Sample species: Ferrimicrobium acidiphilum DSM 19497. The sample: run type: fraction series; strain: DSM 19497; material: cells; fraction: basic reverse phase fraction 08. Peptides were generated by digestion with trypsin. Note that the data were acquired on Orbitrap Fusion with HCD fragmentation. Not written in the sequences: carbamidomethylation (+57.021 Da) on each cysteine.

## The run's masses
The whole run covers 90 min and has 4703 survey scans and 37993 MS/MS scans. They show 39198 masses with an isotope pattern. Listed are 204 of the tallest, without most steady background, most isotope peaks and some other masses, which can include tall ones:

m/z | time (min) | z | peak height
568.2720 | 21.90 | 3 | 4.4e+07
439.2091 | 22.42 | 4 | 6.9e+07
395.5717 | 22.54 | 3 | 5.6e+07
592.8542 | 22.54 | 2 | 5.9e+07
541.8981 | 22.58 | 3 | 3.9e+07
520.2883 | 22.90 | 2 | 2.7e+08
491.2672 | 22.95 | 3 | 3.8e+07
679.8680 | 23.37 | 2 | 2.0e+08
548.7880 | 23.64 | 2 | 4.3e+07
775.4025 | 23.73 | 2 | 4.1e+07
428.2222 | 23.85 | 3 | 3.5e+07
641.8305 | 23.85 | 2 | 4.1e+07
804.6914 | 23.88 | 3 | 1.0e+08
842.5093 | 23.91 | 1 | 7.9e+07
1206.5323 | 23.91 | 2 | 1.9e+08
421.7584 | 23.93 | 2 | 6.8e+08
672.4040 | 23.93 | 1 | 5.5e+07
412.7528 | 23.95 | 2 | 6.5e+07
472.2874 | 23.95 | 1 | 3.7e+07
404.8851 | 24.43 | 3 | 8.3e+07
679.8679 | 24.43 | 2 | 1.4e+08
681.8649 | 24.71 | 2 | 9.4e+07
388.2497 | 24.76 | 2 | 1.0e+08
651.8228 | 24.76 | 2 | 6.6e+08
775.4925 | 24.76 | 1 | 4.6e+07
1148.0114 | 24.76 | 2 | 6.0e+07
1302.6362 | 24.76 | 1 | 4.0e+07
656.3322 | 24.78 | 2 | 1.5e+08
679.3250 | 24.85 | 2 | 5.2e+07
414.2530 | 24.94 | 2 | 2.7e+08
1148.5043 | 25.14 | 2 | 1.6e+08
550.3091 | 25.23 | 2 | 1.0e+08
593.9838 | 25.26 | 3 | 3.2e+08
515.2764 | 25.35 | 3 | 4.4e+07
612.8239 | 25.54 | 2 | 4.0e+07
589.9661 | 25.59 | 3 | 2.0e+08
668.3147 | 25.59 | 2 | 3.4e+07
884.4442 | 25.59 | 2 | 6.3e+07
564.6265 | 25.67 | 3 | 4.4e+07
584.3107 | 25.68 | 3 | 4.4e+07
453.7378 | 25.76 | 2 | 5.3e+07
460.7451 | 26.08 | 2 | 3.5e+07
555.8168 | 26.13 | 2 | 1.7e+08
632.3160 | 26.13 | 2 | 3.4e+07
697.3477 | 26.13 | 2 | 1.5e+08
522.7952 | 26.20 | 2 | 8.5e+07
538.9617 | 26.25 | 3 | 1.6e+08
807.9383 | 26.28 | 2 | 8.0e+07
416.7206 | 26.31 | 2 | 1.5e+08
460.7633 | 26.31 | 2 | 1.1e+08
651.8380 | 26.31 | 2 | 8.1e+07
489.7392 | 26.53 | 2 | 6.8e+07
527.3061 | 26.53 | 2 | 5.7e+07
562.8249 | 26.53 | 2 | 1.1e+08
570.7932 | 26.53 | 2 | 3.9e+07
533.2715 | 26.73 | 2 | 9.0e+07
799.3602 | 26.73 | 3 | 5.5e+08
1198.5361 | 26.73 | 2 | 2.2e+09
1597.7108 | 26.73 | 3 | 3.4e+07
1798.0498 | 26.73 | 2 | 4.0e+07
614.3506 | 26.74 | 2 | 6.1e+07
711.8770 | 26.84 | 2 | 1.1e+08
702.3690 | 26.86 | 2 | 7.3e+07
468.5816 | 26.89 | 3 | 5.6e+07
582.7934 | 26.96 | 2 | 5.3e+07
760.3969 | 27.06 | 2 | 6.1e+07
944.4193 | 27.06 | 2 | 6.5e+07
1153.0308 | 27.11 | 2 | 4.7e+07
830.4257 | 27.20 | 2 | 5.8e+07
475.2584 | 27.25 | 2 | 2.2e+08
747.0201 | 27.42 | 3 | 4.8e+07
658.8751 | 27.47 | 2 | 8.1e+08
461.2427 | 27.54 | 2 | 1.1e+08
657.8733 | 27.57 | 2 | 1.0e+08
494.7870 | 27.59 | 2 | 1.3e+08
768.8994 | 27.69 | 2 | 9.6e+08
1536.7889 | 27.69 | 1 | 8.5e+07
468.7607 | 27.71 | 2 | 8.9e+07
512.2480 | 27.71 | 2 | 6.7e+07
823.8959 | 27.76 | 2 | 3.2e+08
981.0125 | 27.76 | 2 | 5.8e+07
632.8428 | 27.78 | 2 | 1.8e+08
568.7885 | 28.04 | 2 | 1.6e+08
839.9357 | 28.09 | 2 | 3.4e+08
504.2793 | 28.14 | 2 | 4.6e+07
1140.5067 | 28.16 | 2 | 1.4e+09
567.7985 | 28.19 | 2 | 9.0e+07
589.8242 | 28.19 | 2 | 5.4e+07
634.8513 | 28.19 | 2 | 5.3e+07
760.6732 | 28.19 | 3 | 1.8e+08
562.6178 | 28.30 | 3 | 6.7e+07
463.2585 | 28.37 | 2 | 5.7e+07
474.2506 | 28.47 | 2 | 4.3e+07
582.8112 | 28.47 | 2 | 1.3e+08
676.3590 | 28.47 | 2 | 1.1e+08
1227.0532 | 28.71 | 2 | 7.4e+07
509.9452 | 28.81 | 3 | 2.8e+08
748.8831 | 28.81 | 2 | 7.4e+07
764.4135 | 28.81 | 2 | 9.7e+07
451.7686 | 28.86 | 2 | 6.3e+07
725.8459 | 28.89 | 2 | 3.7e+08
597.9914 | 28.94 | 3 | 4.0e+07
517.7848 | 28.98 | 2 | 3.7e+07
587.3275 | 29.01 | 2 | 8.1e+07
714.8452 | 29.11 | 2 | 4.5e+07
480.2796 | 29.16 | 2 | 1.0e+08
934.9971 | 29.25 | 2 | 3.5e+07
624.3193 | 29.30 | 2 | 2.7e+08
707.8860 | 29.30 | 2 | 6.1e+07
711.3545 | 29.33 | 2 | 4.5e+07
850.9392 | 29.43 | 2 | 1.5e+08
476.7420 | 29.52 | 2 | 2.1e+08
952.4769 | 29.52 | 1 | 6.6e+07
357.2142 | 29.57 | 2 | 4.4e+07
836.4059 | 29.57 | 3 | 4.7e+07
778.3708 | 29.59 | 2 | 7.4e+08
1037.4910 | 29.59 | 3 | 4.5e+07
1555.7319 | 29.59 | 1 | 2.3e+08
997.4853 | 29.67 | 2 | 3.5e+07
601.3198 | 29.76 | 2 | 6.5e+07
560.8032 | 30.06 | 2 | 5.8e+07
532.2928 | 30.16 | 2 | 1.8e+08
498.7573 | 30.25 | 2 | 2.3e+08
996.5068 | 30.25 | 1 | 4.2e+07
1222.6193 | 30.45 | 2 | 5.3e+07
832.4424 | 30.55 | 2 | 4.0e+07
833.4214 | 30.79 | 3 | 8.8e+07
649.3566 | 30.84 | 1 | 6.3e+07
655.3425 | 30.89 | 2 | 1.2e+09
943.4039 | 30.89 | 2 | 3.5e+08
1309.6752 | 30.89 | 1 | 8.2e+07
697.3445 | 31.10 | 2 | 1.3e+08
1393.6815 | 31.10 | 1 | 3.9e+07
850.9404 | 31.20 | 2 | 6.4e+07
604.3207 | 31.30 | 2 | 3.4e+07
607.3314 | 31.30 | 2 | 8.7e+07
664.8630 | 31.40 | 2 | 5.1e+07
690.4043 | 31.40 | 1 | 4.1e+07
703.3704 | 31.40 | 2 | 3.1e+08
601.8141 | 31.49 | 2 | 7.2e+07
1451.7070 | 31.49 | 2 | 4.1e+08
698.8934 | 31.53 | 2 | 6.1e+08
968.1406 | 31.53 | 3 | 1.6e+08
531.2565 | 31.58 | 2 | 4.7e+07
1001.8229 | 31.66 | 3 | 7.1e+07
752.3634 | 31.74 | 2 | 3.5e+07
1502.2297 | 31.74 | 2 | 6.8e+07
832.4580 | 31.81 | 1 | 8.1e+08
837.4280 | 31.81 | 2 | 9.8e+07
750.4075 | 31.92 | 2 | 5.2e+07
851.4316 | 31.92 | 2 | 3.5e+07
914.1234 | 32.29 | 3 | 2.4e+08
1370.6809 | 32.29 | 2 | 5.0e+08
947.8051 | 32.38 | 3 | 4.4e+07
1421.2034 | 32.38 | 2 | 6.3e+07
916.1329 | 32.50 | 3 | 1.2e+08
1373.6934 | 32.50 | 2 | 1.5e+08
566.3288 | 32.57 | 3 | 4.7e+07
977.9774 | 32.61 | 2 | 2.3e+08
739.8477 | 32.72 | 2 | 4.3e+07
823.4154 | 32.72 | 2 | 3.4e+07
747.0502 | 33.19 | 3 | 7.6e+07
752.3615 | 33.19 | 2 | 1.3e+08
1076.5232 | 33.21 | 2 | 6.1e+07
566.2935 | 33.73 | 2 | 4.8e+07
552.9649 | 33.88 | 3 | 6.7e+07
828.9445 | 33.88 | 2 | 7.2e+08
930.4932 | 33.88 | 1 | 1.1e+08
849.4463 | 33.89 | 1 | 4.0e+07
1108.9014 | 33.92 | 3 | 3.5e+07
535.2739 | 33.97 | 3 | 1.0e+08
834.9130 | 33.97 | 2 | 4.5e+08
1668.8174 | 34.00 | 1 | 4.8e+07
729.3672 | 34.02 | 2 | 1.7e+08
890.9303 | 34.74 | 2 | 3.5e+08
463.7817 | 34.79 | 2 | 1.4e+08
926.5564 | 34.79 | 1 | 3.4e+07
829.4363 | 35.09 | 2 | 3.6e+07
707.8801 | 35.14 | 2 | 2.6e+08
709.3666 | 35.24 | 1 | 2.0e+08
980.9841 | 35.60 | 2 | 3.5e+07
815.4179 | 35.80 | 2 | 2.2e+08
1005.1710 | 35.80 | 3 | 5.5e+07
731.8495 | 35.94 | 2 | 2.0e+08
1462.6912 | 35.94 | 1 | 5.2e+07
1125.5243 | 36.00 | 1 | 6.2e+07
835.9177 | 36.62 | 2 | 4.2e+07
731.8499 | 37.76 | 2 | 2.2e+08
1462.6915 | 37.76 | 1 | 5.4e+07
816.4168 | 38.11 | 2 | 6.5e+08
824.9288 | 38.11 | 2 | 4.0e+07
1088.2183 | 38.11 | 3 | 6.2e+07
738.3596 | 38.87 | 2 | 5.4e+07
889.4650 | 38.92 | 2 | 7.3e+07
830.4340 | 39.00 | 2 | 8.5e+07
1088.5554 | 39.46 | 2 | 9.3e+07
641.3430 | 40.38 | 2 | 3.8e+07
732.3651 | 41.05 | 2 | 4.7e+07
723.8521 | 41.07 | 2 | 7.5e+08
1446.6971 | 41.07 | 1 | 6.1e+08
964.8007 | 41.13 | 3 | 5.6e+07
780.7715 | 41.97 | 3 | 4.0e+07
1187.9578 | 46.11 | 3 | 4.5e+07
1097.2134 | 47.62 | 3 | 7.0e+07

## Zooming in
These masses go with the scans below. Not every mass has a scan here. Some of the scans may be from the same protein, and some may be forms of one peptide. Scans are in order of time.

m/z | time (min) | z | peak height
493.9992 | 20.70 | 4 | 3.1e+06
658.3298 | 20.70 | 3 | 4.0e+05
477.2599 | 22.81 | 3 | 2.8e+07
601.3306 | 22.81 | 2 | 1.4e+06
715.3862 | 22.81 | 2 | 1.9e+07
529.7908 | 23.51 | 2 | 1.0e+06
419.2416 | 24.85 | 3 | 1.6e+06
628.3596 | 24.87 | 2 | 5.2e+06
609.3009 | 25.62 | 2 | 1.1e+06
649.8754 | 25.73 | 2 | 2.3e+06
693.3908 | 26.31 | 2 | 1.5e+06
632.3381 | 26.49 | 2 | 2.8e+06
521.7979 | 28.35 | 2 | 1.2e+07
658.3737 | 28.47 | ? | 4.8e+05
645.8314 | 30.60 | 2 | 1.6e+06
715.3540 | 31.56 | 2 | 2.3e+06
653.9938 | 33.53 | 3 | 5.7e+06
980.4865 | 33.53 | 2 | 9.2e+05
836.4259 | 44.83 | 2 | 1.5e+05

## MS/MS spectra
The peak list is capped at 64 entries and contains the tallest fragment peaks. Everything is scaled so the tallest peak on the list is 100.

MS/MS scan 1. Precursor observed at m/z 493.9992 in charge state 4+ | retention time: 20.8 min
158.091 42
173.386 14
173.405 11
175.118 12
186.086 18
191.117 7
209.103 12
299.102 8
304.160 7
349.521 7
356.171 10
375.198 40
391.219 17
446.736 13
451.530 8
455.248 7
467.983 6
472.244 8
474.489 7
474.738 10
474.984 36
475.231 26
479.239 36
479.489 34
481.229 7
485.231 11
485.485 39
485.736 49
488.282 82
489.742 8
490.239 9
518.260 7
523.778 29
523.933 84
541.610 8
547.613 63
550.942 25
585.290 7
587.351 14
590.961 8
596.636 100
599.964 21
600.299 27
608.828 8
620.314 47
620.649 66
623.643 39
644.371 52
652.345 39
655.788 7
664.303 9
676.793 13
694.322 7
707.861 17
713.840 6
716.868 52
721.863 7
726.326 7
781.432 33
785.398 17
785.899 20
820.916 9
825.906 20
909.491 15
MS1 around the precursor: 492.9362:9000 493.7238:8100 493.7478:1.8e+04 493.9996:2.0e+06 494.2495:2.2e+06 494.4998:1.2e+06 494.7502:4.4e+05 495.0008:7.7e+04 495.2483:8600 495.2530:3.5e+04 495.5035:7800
Best candidate: NAFAHESGIHQHGVLAER
Match probability: 99%
From: 2-isopropylmalate synthase (leuA1, A0A0D8FWY0)
Fragment ions: 158.091 = a2, 175.118 = y1, 186.086 = b2, 209.103 = int AH, 304.160 = y2, 349.521 = y9^3+, 356.171 = int FAH, 375.198 = y3, 391.219 = y7^2+, 446.736 = y8-NH3^2+, 455.248 = y8^2+, 488.282 = y4, 489.742 = p-NH3^4+, 523.778 = y9^2+, 523.933 = y14^3+, 547.613 = y15^3+, 587.351 = y5, 596.636 = y16^3+, 608.828 = y11^2+, 620.314 = y17^3+, 620.649 = y17^3+ isotope, 644.371 = y6, 652.345 = y12^2+, 707.861 = y13-H2O^2+, 716.868 = y13^2+, 781.432 = y7, 785.398 = y14^2+, 785.899 = y14^2+ isotope, 820.916 = y15^2+, 909.491 = y8

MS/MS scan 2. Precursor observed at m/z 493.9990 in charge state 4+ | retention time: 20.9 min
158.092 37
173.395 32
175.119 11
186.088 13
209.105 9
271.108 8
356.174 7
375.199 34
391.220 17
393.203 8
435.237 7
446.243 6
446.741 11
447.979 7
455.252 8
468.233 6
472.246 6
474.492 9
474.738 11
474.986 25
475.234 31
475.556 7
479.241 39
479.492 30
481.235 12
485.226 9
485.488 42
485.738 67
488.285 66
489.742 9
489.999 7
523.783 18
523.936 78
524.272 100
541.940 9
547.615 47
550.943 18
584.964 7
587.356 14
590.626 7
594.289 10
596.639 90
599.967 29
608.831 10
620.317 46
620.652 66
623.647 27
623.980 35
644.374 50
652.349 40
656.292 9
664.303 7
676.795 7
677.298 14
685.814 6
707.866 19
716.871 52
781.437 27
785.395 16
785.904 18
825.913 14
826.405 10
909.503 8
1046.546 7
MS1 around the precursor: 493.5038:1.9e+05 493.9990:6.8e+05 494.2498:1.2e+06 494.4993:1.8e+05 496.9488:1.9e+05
Same precursor as scan 1 and at about the same time. Shared peaks include scan 1's y11^2+, y12^2+, y13^2+, y14^2+, y14^3+, y15^3+, y16^3+ and y17^3+.
Best candidate: NAFAHESGIHQHGVLAER
Match probability: 99%
From: 2-isopropylmalate synthase (leuA1, A0A0D8FWY0)
Fragment ions: 158.092 = a2, 175.119 = y1, 186.088 = b2, 209.105 = int AH, 356.174 = int FAH, 375.199 = y3, 391.220 = y7^2+, 435.237 = y12^3+, 446.243 = y8-H2O^2+, 446.741 = y8-NH3^2+, 455.252 = y8^2+, 488.285 = y4, 489.742 = p-NH3^4+, 523.783 = y9^2+, 523.936 = y14^3+, 524.272 = y14^3+ isotope, 547.615 = y15^3+, 587.356 = y5, 596.639 = y16^3+, 608.831 = y11^2+, 620.317 = y17^3+, 620.652 = y17^3+ isotope, 644.374 = y6, 652.349 = y12^2+, 707.866 = y13-H2O^2+, 716.871 = y13^2+, 781.437 = y7, 785.395 = y14^2+, 826.405 = b16-H2O^2+, 909.503 = y8, 1046.546 = y9

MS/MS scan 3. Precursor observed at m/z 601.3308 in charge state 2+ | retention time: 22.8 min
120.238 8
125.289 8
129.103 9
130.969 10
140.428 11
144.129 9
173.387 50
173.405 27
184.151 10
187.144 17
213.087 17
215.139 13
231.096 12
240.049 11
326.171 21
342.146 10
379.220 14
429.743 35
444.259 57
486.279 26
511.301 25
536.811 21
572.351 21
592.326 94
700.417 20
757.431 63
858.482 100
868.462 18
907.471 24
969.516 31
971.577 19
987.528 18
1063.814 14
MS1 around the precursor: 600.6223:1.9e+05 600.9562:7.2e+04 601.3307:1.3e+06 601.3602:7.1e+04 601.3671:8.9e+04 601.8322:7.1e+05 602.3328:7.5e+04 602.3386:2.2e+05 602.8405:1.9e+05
Best candidate: ETITGQKPATR
Match probability: 99%
From: Large ribosomal subunit protein uL5 (rplE, A0A0D8FXN9)
Fragment ions: 187.144 = int TI-CO, 213.087 = b2-H2O, 215.139 = int TI, 231.096 = b2, 326.171 = b3-H2O, 379.220 = y7^2+, 429.743 = y8^2+, 444.259 = y4, 486.279 = y9^2+, 536.811 = y10^2+, 572.351 = y5, 592.326 = p-H2O^2+, 700.417 = y6, 757.431 = y7, 858.482 = y8, 971.577 = y9

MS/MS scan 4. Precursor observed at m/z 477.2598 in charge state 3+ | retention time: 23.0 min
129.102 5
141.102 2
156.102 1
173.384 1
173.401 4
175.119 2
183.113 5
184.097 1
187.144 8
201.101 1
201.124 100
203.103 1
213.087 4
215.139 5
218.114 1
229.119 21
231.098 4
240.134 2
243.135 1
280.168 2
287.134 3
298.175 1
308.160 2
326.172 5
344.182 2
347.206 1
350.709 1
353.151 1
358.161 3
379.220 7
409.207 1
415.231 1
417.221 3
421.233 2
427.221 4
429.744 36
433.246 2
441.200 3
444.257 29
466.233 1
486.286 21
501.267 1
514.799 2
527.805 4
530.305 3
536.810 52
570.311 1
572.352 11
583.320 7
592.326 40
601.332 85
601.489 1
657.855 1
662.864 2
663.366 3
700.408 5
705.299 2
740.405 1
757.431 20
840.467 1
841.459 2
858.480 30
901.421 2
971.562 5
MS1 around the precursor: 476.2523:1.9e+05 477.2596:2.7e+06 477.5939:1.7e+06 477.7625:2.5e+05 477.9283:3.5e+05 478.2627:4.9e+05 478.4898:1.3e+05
Against scan 3, the neutral mass is about 228.11 Da heavier. The two peak together, so the shorter may have broken off the longer in the ion source. Recurring here: that scan's y6, y7, y7^2+, y8, y8^2+, y9, y9^2+ and y10^2+.
Best candidate: DLETITGQKPATR
Match probability: 99%
From: Large ribosomal subunit protein uL5 (rplE, A0A0D8FXN9)
Fragment ions: 175.119 = y1, 187.144 = int TI-CO, 201.124 = a2, 203.103 = int ET-CO, 213.087 = int ET-H2O, 215.139 = int TI, 229.119 = b2, 231.098 = int ET, 243.135 = int LE, 287.134 = int TGQ, 326.172 = int LET-H2O, 344.182 = int LET, 347.206 = y3, 350.709 = y6^2+, 358.161 = b3, 379.220 = y7^2+, 415.231 = int TGQK, 421.233 = y8-NH3^2+, 429.744 = y8^2+, 441.200 = b4-H2O, 444.257 = y4, 486.286 = y9^2+, 527.805 = y10-H2O^2+, 536.810 = y10^2+, 572.352 = y5, 592.326 = y11-H2O^2+, 601.332 = y11^2+, 700.408 = y6, 740.405 = y7-NH3, 757.431 = y7, 840.467 = y8-H2O, 841.459 = y8-NH3, 858.480 = y8, 971.562 = y9
Apparently also in the isolation window: YGSHPYPVIANGR (3+), giving 417.221 = y4, 530.305 = y5, 705.299 = b6, 901.421 = b8

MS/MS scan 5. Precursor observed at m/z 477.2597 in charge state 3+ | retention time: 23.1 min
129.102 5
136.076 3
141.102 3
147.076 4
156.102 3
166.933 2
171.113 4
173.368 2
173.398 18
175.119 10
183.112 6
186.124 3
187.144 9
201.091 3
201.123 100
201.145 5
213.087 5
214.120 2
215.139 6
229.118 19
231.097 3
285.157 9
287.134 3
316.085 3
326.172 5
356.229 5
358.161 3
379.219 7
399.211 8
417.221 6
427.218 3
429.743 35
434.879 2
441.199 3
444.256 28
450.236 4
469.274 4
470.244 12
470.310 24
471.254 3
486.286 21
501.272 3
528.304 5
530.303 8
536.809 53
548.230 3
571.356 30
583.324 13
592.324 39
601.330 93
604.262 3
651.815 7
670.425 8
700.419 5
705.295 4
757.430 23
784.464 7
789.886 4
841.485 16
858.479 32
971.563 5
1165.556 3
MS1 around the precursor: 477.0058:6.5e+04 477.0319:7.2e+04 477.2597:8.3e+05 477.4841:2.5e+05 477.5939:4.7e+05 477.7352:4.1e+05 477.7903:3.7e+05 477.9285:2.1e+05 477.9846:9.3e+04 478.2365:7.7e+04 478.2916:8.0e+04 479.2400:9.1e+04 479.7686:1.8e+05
The same precursor as scan 4 and at about the same time. Recurring here: scan 4's y7, y7^2+, y8, y8^2+, y9, y9^2+, y10^2+ and y11^2+.
Best candidate: DLETITGQKPATR
Match probability: 99%
From: Large ribosomal subunit protein uL5 (rplE, A0A0D8FXN9)
Fragment ions: 175.119 = y1, 187.144 = int TI-CO, 201.123 = a2, 213.087 = int ET-H2O, 214.120 = y4-NH3^2+, 215.139 = int TI, 229.118 = b2, 231.097 = int ET, 287.134 = int TGQ, 358.161 = b3, 379.219 = y7^2+, 429.743 = y8^2+, 441.199 = b4-H2O, 444.256 = y4, 471.254 = p-H2O^3+, 486.286 = y9^2+, 536.809 = y10^2+, 592.324 = y11-H2O^2+, 601.330 = y11^2+, 757.430 = y7, 858.479 = y8, 971.563 = y9
Apparently also in the isolation window: LGNVTPVVR (2+), giving 171.113 = b2, 285.157 = b3, 470.310 = y4, 571.356 = y5, 670.425 = y6, 784.464 = y7, 841.485 = y8

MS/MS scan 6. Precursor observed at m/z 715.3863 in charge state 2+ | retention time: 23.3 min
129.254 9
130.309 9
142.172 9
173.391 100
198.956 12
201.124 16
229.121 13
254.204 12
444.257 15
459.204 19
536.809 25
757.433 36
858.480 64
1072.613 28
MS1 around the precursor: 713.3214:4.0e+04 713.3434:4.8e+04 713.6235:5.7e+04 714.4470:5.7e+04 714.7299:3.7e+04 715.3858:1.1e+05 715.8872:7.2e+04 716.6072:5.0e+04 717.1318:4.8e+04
The same neutral mass as scan 4, in a different charge state and at about the same time. Shared peaks include that scan's b2, y4, y7, y8 and y10^2+.
Best candidate: DLETITGQKPATR
Match probability: 99%
From: Large ribosomal subunit protein uL5 (rplE, A0A0D8FXN9)
Fragment ions: 201.124 = a2, 229.121 = b2, 444.257 = y4, 459.204 = b4, 536.809 = y10^2+, 757.433 = y7, 858.480 = y8, 1072.613 = y10

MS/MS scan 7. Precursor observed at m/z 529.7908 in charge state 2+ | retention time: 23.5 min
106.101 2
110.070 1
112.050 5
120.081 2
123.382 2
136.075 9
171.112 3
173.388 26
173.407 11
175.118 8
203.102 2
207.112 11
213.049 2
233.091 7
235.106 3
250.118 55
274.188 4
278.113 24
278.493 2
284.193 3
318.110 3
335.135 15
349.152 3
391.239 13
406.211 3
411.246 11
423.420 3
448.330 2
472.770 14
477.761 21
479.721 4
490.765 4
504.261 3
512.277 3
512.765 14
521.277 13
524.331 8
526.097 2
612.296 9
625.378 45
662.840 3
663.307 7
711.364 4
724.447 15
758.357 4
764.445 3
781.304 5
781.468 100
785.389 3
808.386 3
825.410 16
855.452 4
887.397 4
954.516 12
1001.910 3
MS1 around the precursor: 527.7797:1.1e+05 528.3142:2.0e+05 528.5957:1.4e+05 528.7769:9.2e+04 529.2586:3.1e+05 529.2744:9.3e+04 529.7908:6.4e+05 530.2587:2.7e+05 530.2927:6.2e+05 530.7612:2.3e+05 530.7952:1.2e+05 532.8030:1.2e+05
Best candidate: NYGVTLHVR
Match probability: 99%
From: Aspartokinase (ask, A0A0D8FUD5)
Fragment ions: 110.070 = imm. H, 136.075 = imm. Y, 175.118 = y1, 250.118 = a2, 274.188 = y2, 278.113 = b2, 318.110 = b3-NH3, 335.135 = b3, 391.239 = y7^2+, 411.246 = y3, 472.770 = y8^2+, 521.277 = p-NH3^2+, 524.331 = y4, 625.378 = y5, 724.447 = y6, 764.445 = y7-NH3, 781.468 = y7, 785.389 = b7

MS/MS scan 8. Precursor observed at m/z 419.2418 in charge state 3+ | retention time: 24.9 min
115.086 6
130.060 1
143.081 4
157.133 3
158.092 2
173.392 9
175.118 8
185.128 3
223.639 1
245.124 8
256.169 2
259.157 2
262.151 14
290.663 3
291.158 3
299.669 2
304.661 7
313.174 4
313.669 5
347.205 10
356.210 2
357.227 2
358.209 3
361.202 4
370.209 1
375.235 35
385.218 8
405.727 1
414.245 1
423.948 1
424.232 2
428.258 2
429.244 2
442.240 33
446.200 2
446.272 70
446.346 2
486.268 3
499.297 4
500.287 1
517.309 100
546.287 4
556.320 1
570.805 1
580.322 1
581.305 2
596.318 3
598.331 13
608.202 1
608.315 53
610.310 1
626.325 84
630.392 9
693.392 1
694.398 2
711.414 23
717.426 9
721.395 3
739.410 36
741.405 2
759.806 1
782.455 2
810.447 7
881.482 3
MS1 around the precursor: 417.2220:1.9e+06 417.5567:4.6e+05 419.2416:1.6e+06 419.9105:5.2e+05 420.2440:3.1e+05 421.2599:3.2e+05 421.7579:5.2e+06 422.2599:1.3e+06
Best candidate: RVEGPSIAALSR
Match probability: 99%
From: 2-isopropylmalate synthase (leuA1, A0A0D8FWY0)
Fragment ions: 115.086 = int AA-CO, 143.081 = int AA, 157.133 = int IA-CO, 158.092 = y1-NH3, 175.118 = y1, 185.128 = int IA, 223.639 = y4^2+, 245.124 = y2-NH3, 259.157 = y5^2+, 262.151 = y2, 304.661 = b6-H2O^2+, 313.669 = b6^2+, 357.227 = a3, 358.209 = y3-NH3, 361.202 = b7-H2O^2+, 370.209 = b7^2+, 375.235 = y3, 385.218 = b3, 405.727 = b8^2+, 414.245 = a4, 424.232 = b4-H2O, 428.258 = y4-H2O, 429.244 = y4-NH3, 442.240 = b4, 446.272 = y4, 499.297 = y5-H2O, 500.287 = y5-NH3, 517.309 = y5, 598.331 = a6, 608.315 = b6-H2O, 626.325 = b6, 630.392 = y6, 711.414 = a7, 717.426 = y7, 721.395 = b7-H2O, 739.410 = b7, 782.455 = a8, 810.447 = b8, 881.482 = b9

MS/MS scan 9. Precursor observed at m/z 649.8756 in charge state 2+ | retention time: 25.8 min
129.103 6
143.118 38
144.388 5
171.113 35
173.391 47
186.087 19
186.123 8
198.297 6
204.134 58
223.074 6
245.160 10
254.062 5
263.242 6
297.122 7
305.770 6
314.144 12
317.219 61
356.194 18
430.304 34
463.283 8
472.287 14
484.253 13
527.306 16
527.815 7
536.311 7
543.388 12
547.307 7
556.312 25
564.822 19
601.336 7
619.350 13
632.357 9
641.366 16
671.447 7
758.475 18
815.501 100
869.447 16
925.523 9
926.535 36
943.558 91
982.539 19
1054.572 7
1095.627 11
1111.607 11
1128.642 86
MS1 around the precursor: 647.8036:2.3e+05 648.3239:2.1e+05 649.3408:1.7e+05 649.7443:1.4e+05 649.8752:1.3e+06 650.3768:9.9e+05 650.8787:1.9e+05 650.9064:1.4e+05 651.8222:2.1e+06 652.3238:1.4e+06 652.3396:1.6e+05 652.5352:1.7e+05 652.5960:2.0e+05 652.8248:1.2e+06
Best candidate: AVGQQGSQIILGK
Match probability: 99%
From: 2-isopropylmalate synthase (leuA1, A0A0D8FWY0)
Fragment ions: 129.103 = y1-H2O, 143.118 = a2, 171.113 = b2, 186.087 = int GQ, 186.123 = y2-H2O, 204.134 = y2, 314.144 = int GQQ, 317.219 = y3, 356.194 = b4, 430.304 = y4, 463.283 = y9-H2O^2+, 472.287 = y9^2+, 484.253 = b5, 527.306 = y10-H2O^2+, 536.311 = y10^2+, 543.388 = y5, 556.312 = y11-NH3^2+, 564.822 = y11^2+, 641.366 = p-NH3^2+, 671.447 = y6, 758.475 = y7, 815.501 = y8, 869.447 = b9, 926.535 = y9-NH3, 943.558 = y9, 982.539 = b10, 1095.627 = b11, 1111.607 = y11-NH3, 1128.642 = y11

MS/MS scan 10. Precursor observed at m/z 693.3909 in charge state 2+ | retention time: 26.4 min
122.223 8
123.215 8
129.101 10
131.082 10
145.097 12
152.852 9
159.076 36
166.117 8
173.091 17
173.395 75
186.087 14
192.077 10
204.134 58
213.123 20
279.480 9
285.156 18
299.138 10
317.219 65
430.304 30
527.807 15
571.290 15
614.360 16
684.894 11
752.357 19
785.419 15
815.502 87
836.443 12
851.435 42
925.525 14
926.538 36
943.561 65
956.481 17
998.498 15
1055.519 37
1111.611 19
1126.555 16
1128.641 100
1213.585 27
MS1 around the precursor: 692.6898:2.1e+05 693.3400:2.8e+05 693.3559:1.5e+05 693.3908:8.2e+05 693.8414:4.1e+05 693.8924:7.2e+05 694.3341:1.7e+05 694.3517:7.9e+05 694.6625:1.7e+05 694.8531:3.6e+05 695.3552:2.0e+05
Compared with scan 9, the neutral mass is about 87.03 Da heavier. The peaks in common include scan 9's y2, y3, y4, y8, y9 and y11. Moved by the same mass: scan 9's b5 to 571.290 (b6 here), b9 to 956.481 (b10 here).
Best candidate: SAVGQQGSQIILGK
Match probability: 99%
From: 2-isopropylmalate synthase (leuA1, A0A0D8FWY0)
Fragment ions: 129.101 = y1-H2O, 131.082 = a2, 159.076 = b2, 186.087 = int GQ, 204.134 = y2, 285.156 = int VGQ, 317.219 = y3, 430.304 = y4, 571.290 = b6, 614.360 = y12^2+, 815.502 = y8, 926.538 = y9-NH3, 943.561 = y9, 956.481 = b10, 1111.611 = y11-NH3, 1128.641 = y11

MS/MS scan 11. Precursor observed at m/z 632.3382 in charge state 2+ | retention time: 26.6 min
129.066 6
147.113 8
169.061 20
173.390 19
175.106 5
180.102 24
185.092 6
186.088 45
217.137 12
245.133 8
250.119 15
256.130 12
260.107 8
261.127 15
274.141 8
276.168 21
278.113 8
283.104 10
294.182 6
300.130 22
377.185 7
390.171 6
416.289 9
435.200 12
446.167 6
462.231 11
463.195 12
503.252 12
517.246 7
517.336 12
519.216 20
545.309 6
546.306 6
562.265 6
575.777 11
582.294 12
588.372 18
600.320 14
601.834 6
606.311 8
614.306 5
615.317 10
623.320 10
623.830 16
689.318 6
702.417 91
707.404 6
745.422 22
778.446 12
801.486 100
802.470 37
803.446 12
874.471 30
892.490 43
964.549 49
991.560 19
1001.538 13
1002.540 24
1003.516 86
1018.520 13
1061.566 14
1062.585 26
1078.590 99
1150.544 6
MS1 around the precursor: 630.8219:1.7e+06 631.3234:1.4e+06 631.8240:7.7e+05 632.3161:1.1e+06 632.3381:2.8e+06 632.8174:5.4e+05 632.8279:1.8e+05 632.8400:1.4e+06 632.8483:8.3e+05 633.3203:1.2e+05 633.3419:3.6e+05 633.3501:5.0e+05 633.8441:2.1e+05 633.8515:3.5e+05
Best candidate: GQNYVNATGLVK
Match probability: 99%
From: Type II secretion system protein G (epsG, A0A0D8FU61)
Fragment ions: 147.113 = y1, 169.061 = b2-NH3, 186.088 = b2, 250.119 = int NY-CO, 278.113 = int NY, 283.104 = b3-NH3, 300.130 = b3, 377.185 = int NYV, 416.289 = y4, 435.200 = a4, 446.167 = b4-NH3, 463.195 = b4, 517.336 = y5, 562.265 = b5, 588.372 = y6, 623.830 = p-NH3^2+, 702.417 = y7, 801.486 = y8, 964.549 = y9, 1061.566 = y10-NH3, 1078.590 = y10

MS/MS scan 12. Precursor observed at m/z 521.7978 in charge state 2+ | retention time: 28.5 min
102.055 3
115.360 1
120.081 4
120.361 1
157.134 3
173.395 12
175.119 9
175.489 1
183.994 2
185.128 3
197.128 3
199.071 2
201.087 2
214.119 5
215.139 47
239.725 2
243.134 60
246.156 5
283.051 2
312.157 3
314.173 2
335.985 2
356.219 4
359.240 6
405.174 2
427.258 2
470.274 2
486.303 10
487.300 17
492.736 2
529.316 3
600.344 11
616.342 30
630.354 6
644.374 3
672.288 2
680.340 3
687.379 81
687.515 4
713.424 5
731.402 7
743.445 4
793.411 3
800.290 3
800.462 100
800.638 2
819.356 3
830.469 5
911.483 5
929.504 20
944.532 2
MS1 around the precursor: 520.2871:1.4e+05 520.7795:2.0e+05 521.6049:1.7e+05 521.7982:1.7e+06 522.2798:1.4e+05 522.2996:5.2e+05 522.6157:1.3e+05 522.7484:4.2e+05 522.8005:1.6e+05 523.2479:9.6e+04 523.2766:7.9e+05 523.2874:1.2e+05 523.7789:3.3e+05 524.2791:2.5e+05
Best candidate: LEIAEQLAR
Match probability: 99%
From: 2-isopropylmalate synthase (leuA1, A0A0D8FWY0)
Fragment ions: 102.055 = imm. E, 157.134 = int IA-CO, 175.119 = y1, 185.128 = int IA, 201.087 = int AE, 215.139 = a2, 243.134 = b2, 246.156 = y2, 314.173 = int EIA, 356.219 = b3, 359.240 = y3, 427.258 = b4, 470.274 = y4-NH3, 487.300 = y4, 616.342 = y5, 687.379 = y6, 800.462 = y7, 929.504 = y8

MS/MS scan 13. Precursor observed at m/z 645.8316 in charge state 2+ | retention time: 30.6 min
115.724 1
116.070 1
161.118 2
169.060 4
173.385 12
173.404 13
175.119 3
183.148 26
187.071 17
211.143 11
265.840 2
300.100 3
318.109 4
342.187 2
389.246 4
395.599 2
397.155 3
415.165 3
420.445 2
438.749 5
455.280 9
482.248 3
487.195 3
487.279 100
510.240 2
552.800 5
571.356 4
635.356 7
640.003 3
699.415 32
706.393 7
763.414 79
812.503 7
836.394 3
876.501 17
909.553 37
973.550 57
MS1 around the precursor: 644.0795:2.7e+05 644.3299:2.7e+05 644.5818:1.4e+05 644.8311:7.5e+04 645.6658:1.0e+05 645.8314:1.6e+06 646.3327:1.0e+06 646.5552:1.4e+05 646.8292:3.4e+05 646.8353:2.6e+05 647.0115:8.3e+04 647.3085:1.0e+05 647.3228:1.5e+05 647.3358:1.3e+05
Best candidate: EGMPIGAM[+15.9949]VTLR
Match probability: 99%
From: Large ribosomal subunit protein uL5 (rplE, A0A0D8FXN9)
Fragment ions: 169.060 = b2-H2O, 175.119 = y1, 183.148 = int PI-CO, 187.071 = b2, 211.143 = int PI, 300.100 = b3-H2O, 318.109 = b3, 342.187 = int MPI, 389.246 = y3, 397.155 = b4-H2O, 415.165 = b4, 438.749 = y8^2+, 455.280 = y9-CH4SO^2+, 487.279 = y9^2+, 510.240 = b5-H2O, 552.800 = y10^2+, 571.356 = y5-CH4SO, 635.356 = y5, 699.415 = y7-CH4SO, 706.393 = y6, 763.414 = y7, 812.503 = y8-CH4SO, 876.501 = y8, 909.553 = y9-CH4SO, 973.550 = y9

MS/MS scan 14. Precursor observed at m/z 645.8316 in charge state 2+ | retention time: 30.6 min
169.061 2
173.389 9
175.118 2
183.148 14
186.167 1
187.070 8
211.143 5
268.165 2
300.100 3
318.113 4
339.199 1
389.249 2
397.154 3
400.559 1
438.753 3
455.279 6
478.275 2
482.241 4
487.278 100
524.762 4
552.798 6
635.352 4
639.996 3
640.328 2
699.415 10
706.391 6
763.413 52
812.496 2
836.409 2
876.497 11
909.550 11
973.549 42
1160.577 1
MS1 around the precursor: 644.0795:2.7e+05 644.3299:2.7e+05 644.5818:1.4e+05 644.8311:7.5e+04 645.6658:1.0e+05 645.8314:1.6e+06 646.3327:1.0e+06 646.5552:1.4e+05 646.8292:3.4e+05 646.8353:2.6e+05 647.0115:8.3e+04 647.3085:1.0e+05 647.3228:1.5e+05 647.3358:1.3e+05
Same precursor as scan 13 and at about the same time. Recurring here: that scan's y5, y6, y7, y8, y8^2+, y9, y9^2+ and y10^2+.
Best candidate: EGMPIGAM[+15.9949]VTLR
Match probability: 99%
From: Large ribosomal subunit protein uL5 (rplE, A0A0D8FXN9)
Fragment ions: 169.061 = b2-H2O, 175.118 = y1, 183.148 = int PI-CO, 187.070 = b2, 211.143 = int PI, 268.165 = int PIG, 300.100 = b3-H2O, 318.113 = b3, 389.249 = y3, 397.154 = b4-H2O, 438.753 = y8^2+, 455.279 = y9-CH4SO^2+, 478.275 = y9-H2O^2+, 487.278 = y9^2+, 552.798 = y10^2+, 635.352 = y5, 699.415 = y7-CH4SO, 706.391 = y6, 763.413 = y7, 812.496 = y8-CH4SO, 876.497 = y8, 909.550 = y9-CH4SO, 973.549 = y9

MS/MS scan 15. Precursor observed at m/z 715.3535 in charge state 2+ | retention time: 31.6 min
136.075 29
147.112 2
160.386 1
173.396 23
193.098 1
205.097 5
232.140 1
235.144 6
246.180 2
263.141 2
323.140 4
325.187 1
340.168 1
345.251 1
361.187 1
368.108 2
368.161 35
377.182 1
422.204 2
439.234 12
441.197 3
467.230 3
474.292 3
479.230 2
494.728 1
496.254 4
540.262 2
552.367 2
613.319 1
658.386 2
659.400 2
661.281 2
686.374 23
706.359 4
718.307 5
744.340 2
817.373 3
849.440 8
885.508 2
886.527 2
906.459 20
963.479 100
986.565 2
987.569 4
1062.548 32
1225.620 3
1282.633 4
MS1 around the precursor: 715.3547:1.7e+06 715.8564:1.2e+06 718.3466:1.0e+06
Best candidate: FGYVGGYPDEVVK
Match probability: 99%
From: 2-amino-4-hydroxy-6-hydroxymethyldihydropteridine diphosphokinase (folK, A0A0D8FVK4)
Fragment ions: 136.075 = imm. Y, 147.112 = y1, 205.097 = b2, 235.144 = int YV-CO, 246.180 = y2, 263.141 = int YV, 340.168 = a3, 345.251 = y3, 368.161 = b3, 377.182 = int GYVG, 439.234 = a4, 441.197 = int PDEV, 467.230 = b4, 474.292 = y4, 613.319 = y11^2+, 686.374 = y6, 706.359 = p-H2O^2+, 744.340 = b7, 849.440 = y7, 906.459 = y8, 963.479 = y9, 1062.548 = y10, 1225.620 = y11, 1282.633 = y12

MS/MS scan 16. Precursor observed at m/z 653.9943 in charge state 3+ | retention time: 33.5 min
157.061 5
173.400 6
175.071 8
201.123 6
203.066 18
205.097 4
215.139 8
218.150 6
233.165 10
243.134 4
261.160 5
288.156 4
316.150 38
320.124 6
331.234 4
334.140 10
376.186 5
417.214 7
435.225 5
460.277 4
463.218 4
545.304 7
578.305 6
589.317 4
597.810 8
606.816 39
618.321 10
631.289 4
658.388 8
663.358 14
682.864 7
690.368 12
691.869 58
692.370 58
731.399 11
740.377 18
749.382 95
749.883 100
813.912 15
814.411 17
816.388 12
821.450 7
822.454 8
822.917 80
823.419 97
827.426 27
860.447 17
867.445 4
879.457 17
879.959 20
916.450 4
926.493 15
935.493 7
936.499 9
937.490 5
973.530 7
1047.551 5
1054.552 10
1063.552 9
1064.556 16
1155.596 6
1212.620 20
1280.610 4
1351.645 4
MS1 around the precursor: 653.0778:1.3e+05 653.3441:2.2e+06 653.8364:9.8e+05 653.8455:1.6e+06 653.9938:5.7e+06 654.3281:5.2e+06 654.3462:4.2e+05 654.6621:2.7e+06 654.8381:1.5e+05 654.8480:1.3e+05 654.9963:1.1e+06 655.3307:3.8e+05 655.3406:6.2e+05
Best candidate: SDLFDGLGTQVHTEELAK
Match probability: 99%
From: 2-isopropylmalate synthase (leuA1, A0A0D8FWY0)
Fragment ions: 175.071 = a2, 201.123 = y2-NH3, 203.066 = b2, 215.139 = int EL-CO, 218.150 = y2, 233.165 = int LF-CO, 243.134 = int EL, 261.160 = int LF, 288.156 = a3, 316.150 = b3, 320.124 = int FDG, 331.234 = y3, 376.186 = int DLF, 435.225 = a4, 460.277 = y4, 463.218 = b4, 578.305 = y10^2+, 589.317 = y5, 597.810 = y11-H2O^2+, 606.816 = y11^2+, 663.358 = y12^2+, 682.864 = y13-H2O^2+, 690.368 = y6, 691.869 = y13^2+, 692.370 = y13^2+ isotope, 740.377 = y14-H2O^2+, 749.382 = y14^2+, 749.883 = y14^2+ isotope, 813.912 = y15-H2O^2+, 814.411 = y15-H2O^2+ isotope, 822.917 = y15^2+, 823.419 = y15^2+ isotope, 827.426 = y7, 879.457 = y16^2+, 879.959 = y16^2+ isotope, 926.493 = y8, 1054.552 = y9, 1155.596 = y10, 1212.620 = y11
Apparently also in the isolation window: FGEIELSDQLR (2+), giving 205.097 = b2, 334.140 = b3, 618.321 = y5, 860.447 = y7, 973.530 = y8

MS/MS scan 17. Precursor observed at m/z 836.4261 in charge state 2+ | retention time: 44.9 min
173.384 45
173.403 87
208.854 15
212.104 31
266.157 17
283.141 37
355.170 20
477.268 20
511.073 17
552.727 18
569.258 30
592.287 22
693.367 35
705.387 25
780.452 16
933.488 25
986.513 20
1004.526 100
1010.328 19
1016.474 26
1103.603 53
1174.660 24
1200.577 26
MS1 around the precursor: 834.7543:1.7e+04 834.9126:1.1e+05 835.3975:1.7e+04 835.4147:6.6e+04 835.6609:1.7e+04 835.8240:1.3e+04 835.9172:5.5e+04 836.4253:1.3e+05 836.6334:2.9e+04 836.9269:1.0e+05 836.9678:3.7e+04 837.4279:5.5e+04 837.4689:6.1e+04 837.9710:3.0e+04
Best candidate: unidentified

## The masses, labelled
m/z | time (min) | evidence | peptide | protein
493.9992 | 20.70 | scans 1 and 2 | NAFAHESGIHQHGVLAER | leuA1
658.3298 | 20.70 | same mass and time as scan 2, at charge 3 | NAFAHESGIHQHGVLAER | leuA1
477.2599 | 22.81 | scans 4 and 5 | DLETITGQKPATR | rplE
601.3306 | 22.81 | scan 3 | ETITGQKPATR | rplE
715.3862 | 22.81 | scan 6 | DLETITGQKPATR | rplE
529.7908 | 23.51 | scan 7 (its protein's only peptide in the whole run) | NYGVTLHVR | ask (rests on one peptide)
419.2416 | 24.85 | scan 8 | RVEGPSIAALSR | leuA1
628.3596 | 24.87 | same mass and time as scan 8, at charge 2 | RVEGPSIAALSR | leuA1
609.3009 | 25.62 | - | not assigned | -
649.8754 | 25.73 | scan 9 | AVGQQGSQIILGK | leuA1
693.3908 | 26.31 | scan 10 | SAVGQQGSQIILGK | leuA1
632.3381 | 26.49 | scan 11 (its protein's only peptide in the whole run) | GQNYVNATGLVK | epsG (rests on one peptide)
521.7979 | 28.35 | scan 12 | LEIAEQLAR | leuA1
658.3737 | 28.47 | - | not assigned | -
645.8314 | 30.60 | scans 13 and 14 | EGMPIGAM[+15.9949]VTLR | rplE
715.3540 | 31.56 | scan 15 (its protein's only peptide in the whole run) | FGYVGGYPDEVVK | folK (rests on one peptide)
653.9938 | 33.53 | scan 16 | SDLFDGLGTQVHTEELAK | leuA1
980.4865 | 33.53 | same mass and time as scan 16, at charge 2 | SDLFDGLGTQVHTEELAK | leuA1
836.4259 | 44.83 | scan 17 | not assigned | -

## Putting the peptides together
- Scans 1, 2, 8, 9, 10, 12 and 16: 6 peptides of 2-isopropylmalate synthase (leuA1, A0A0D8FWY0). These scans cover residues 29-37, 64-75, 250-267, 290-307 and 316-329 of its 511 residues.
- Scans 3, 4, 5, 6, 13 and 14: 3 peptides of Large ribosomal subunit protein uL5 (rplE, A0A0D8FXN9). These scans cover residues 63-75 and 88-99 of its 189 residues.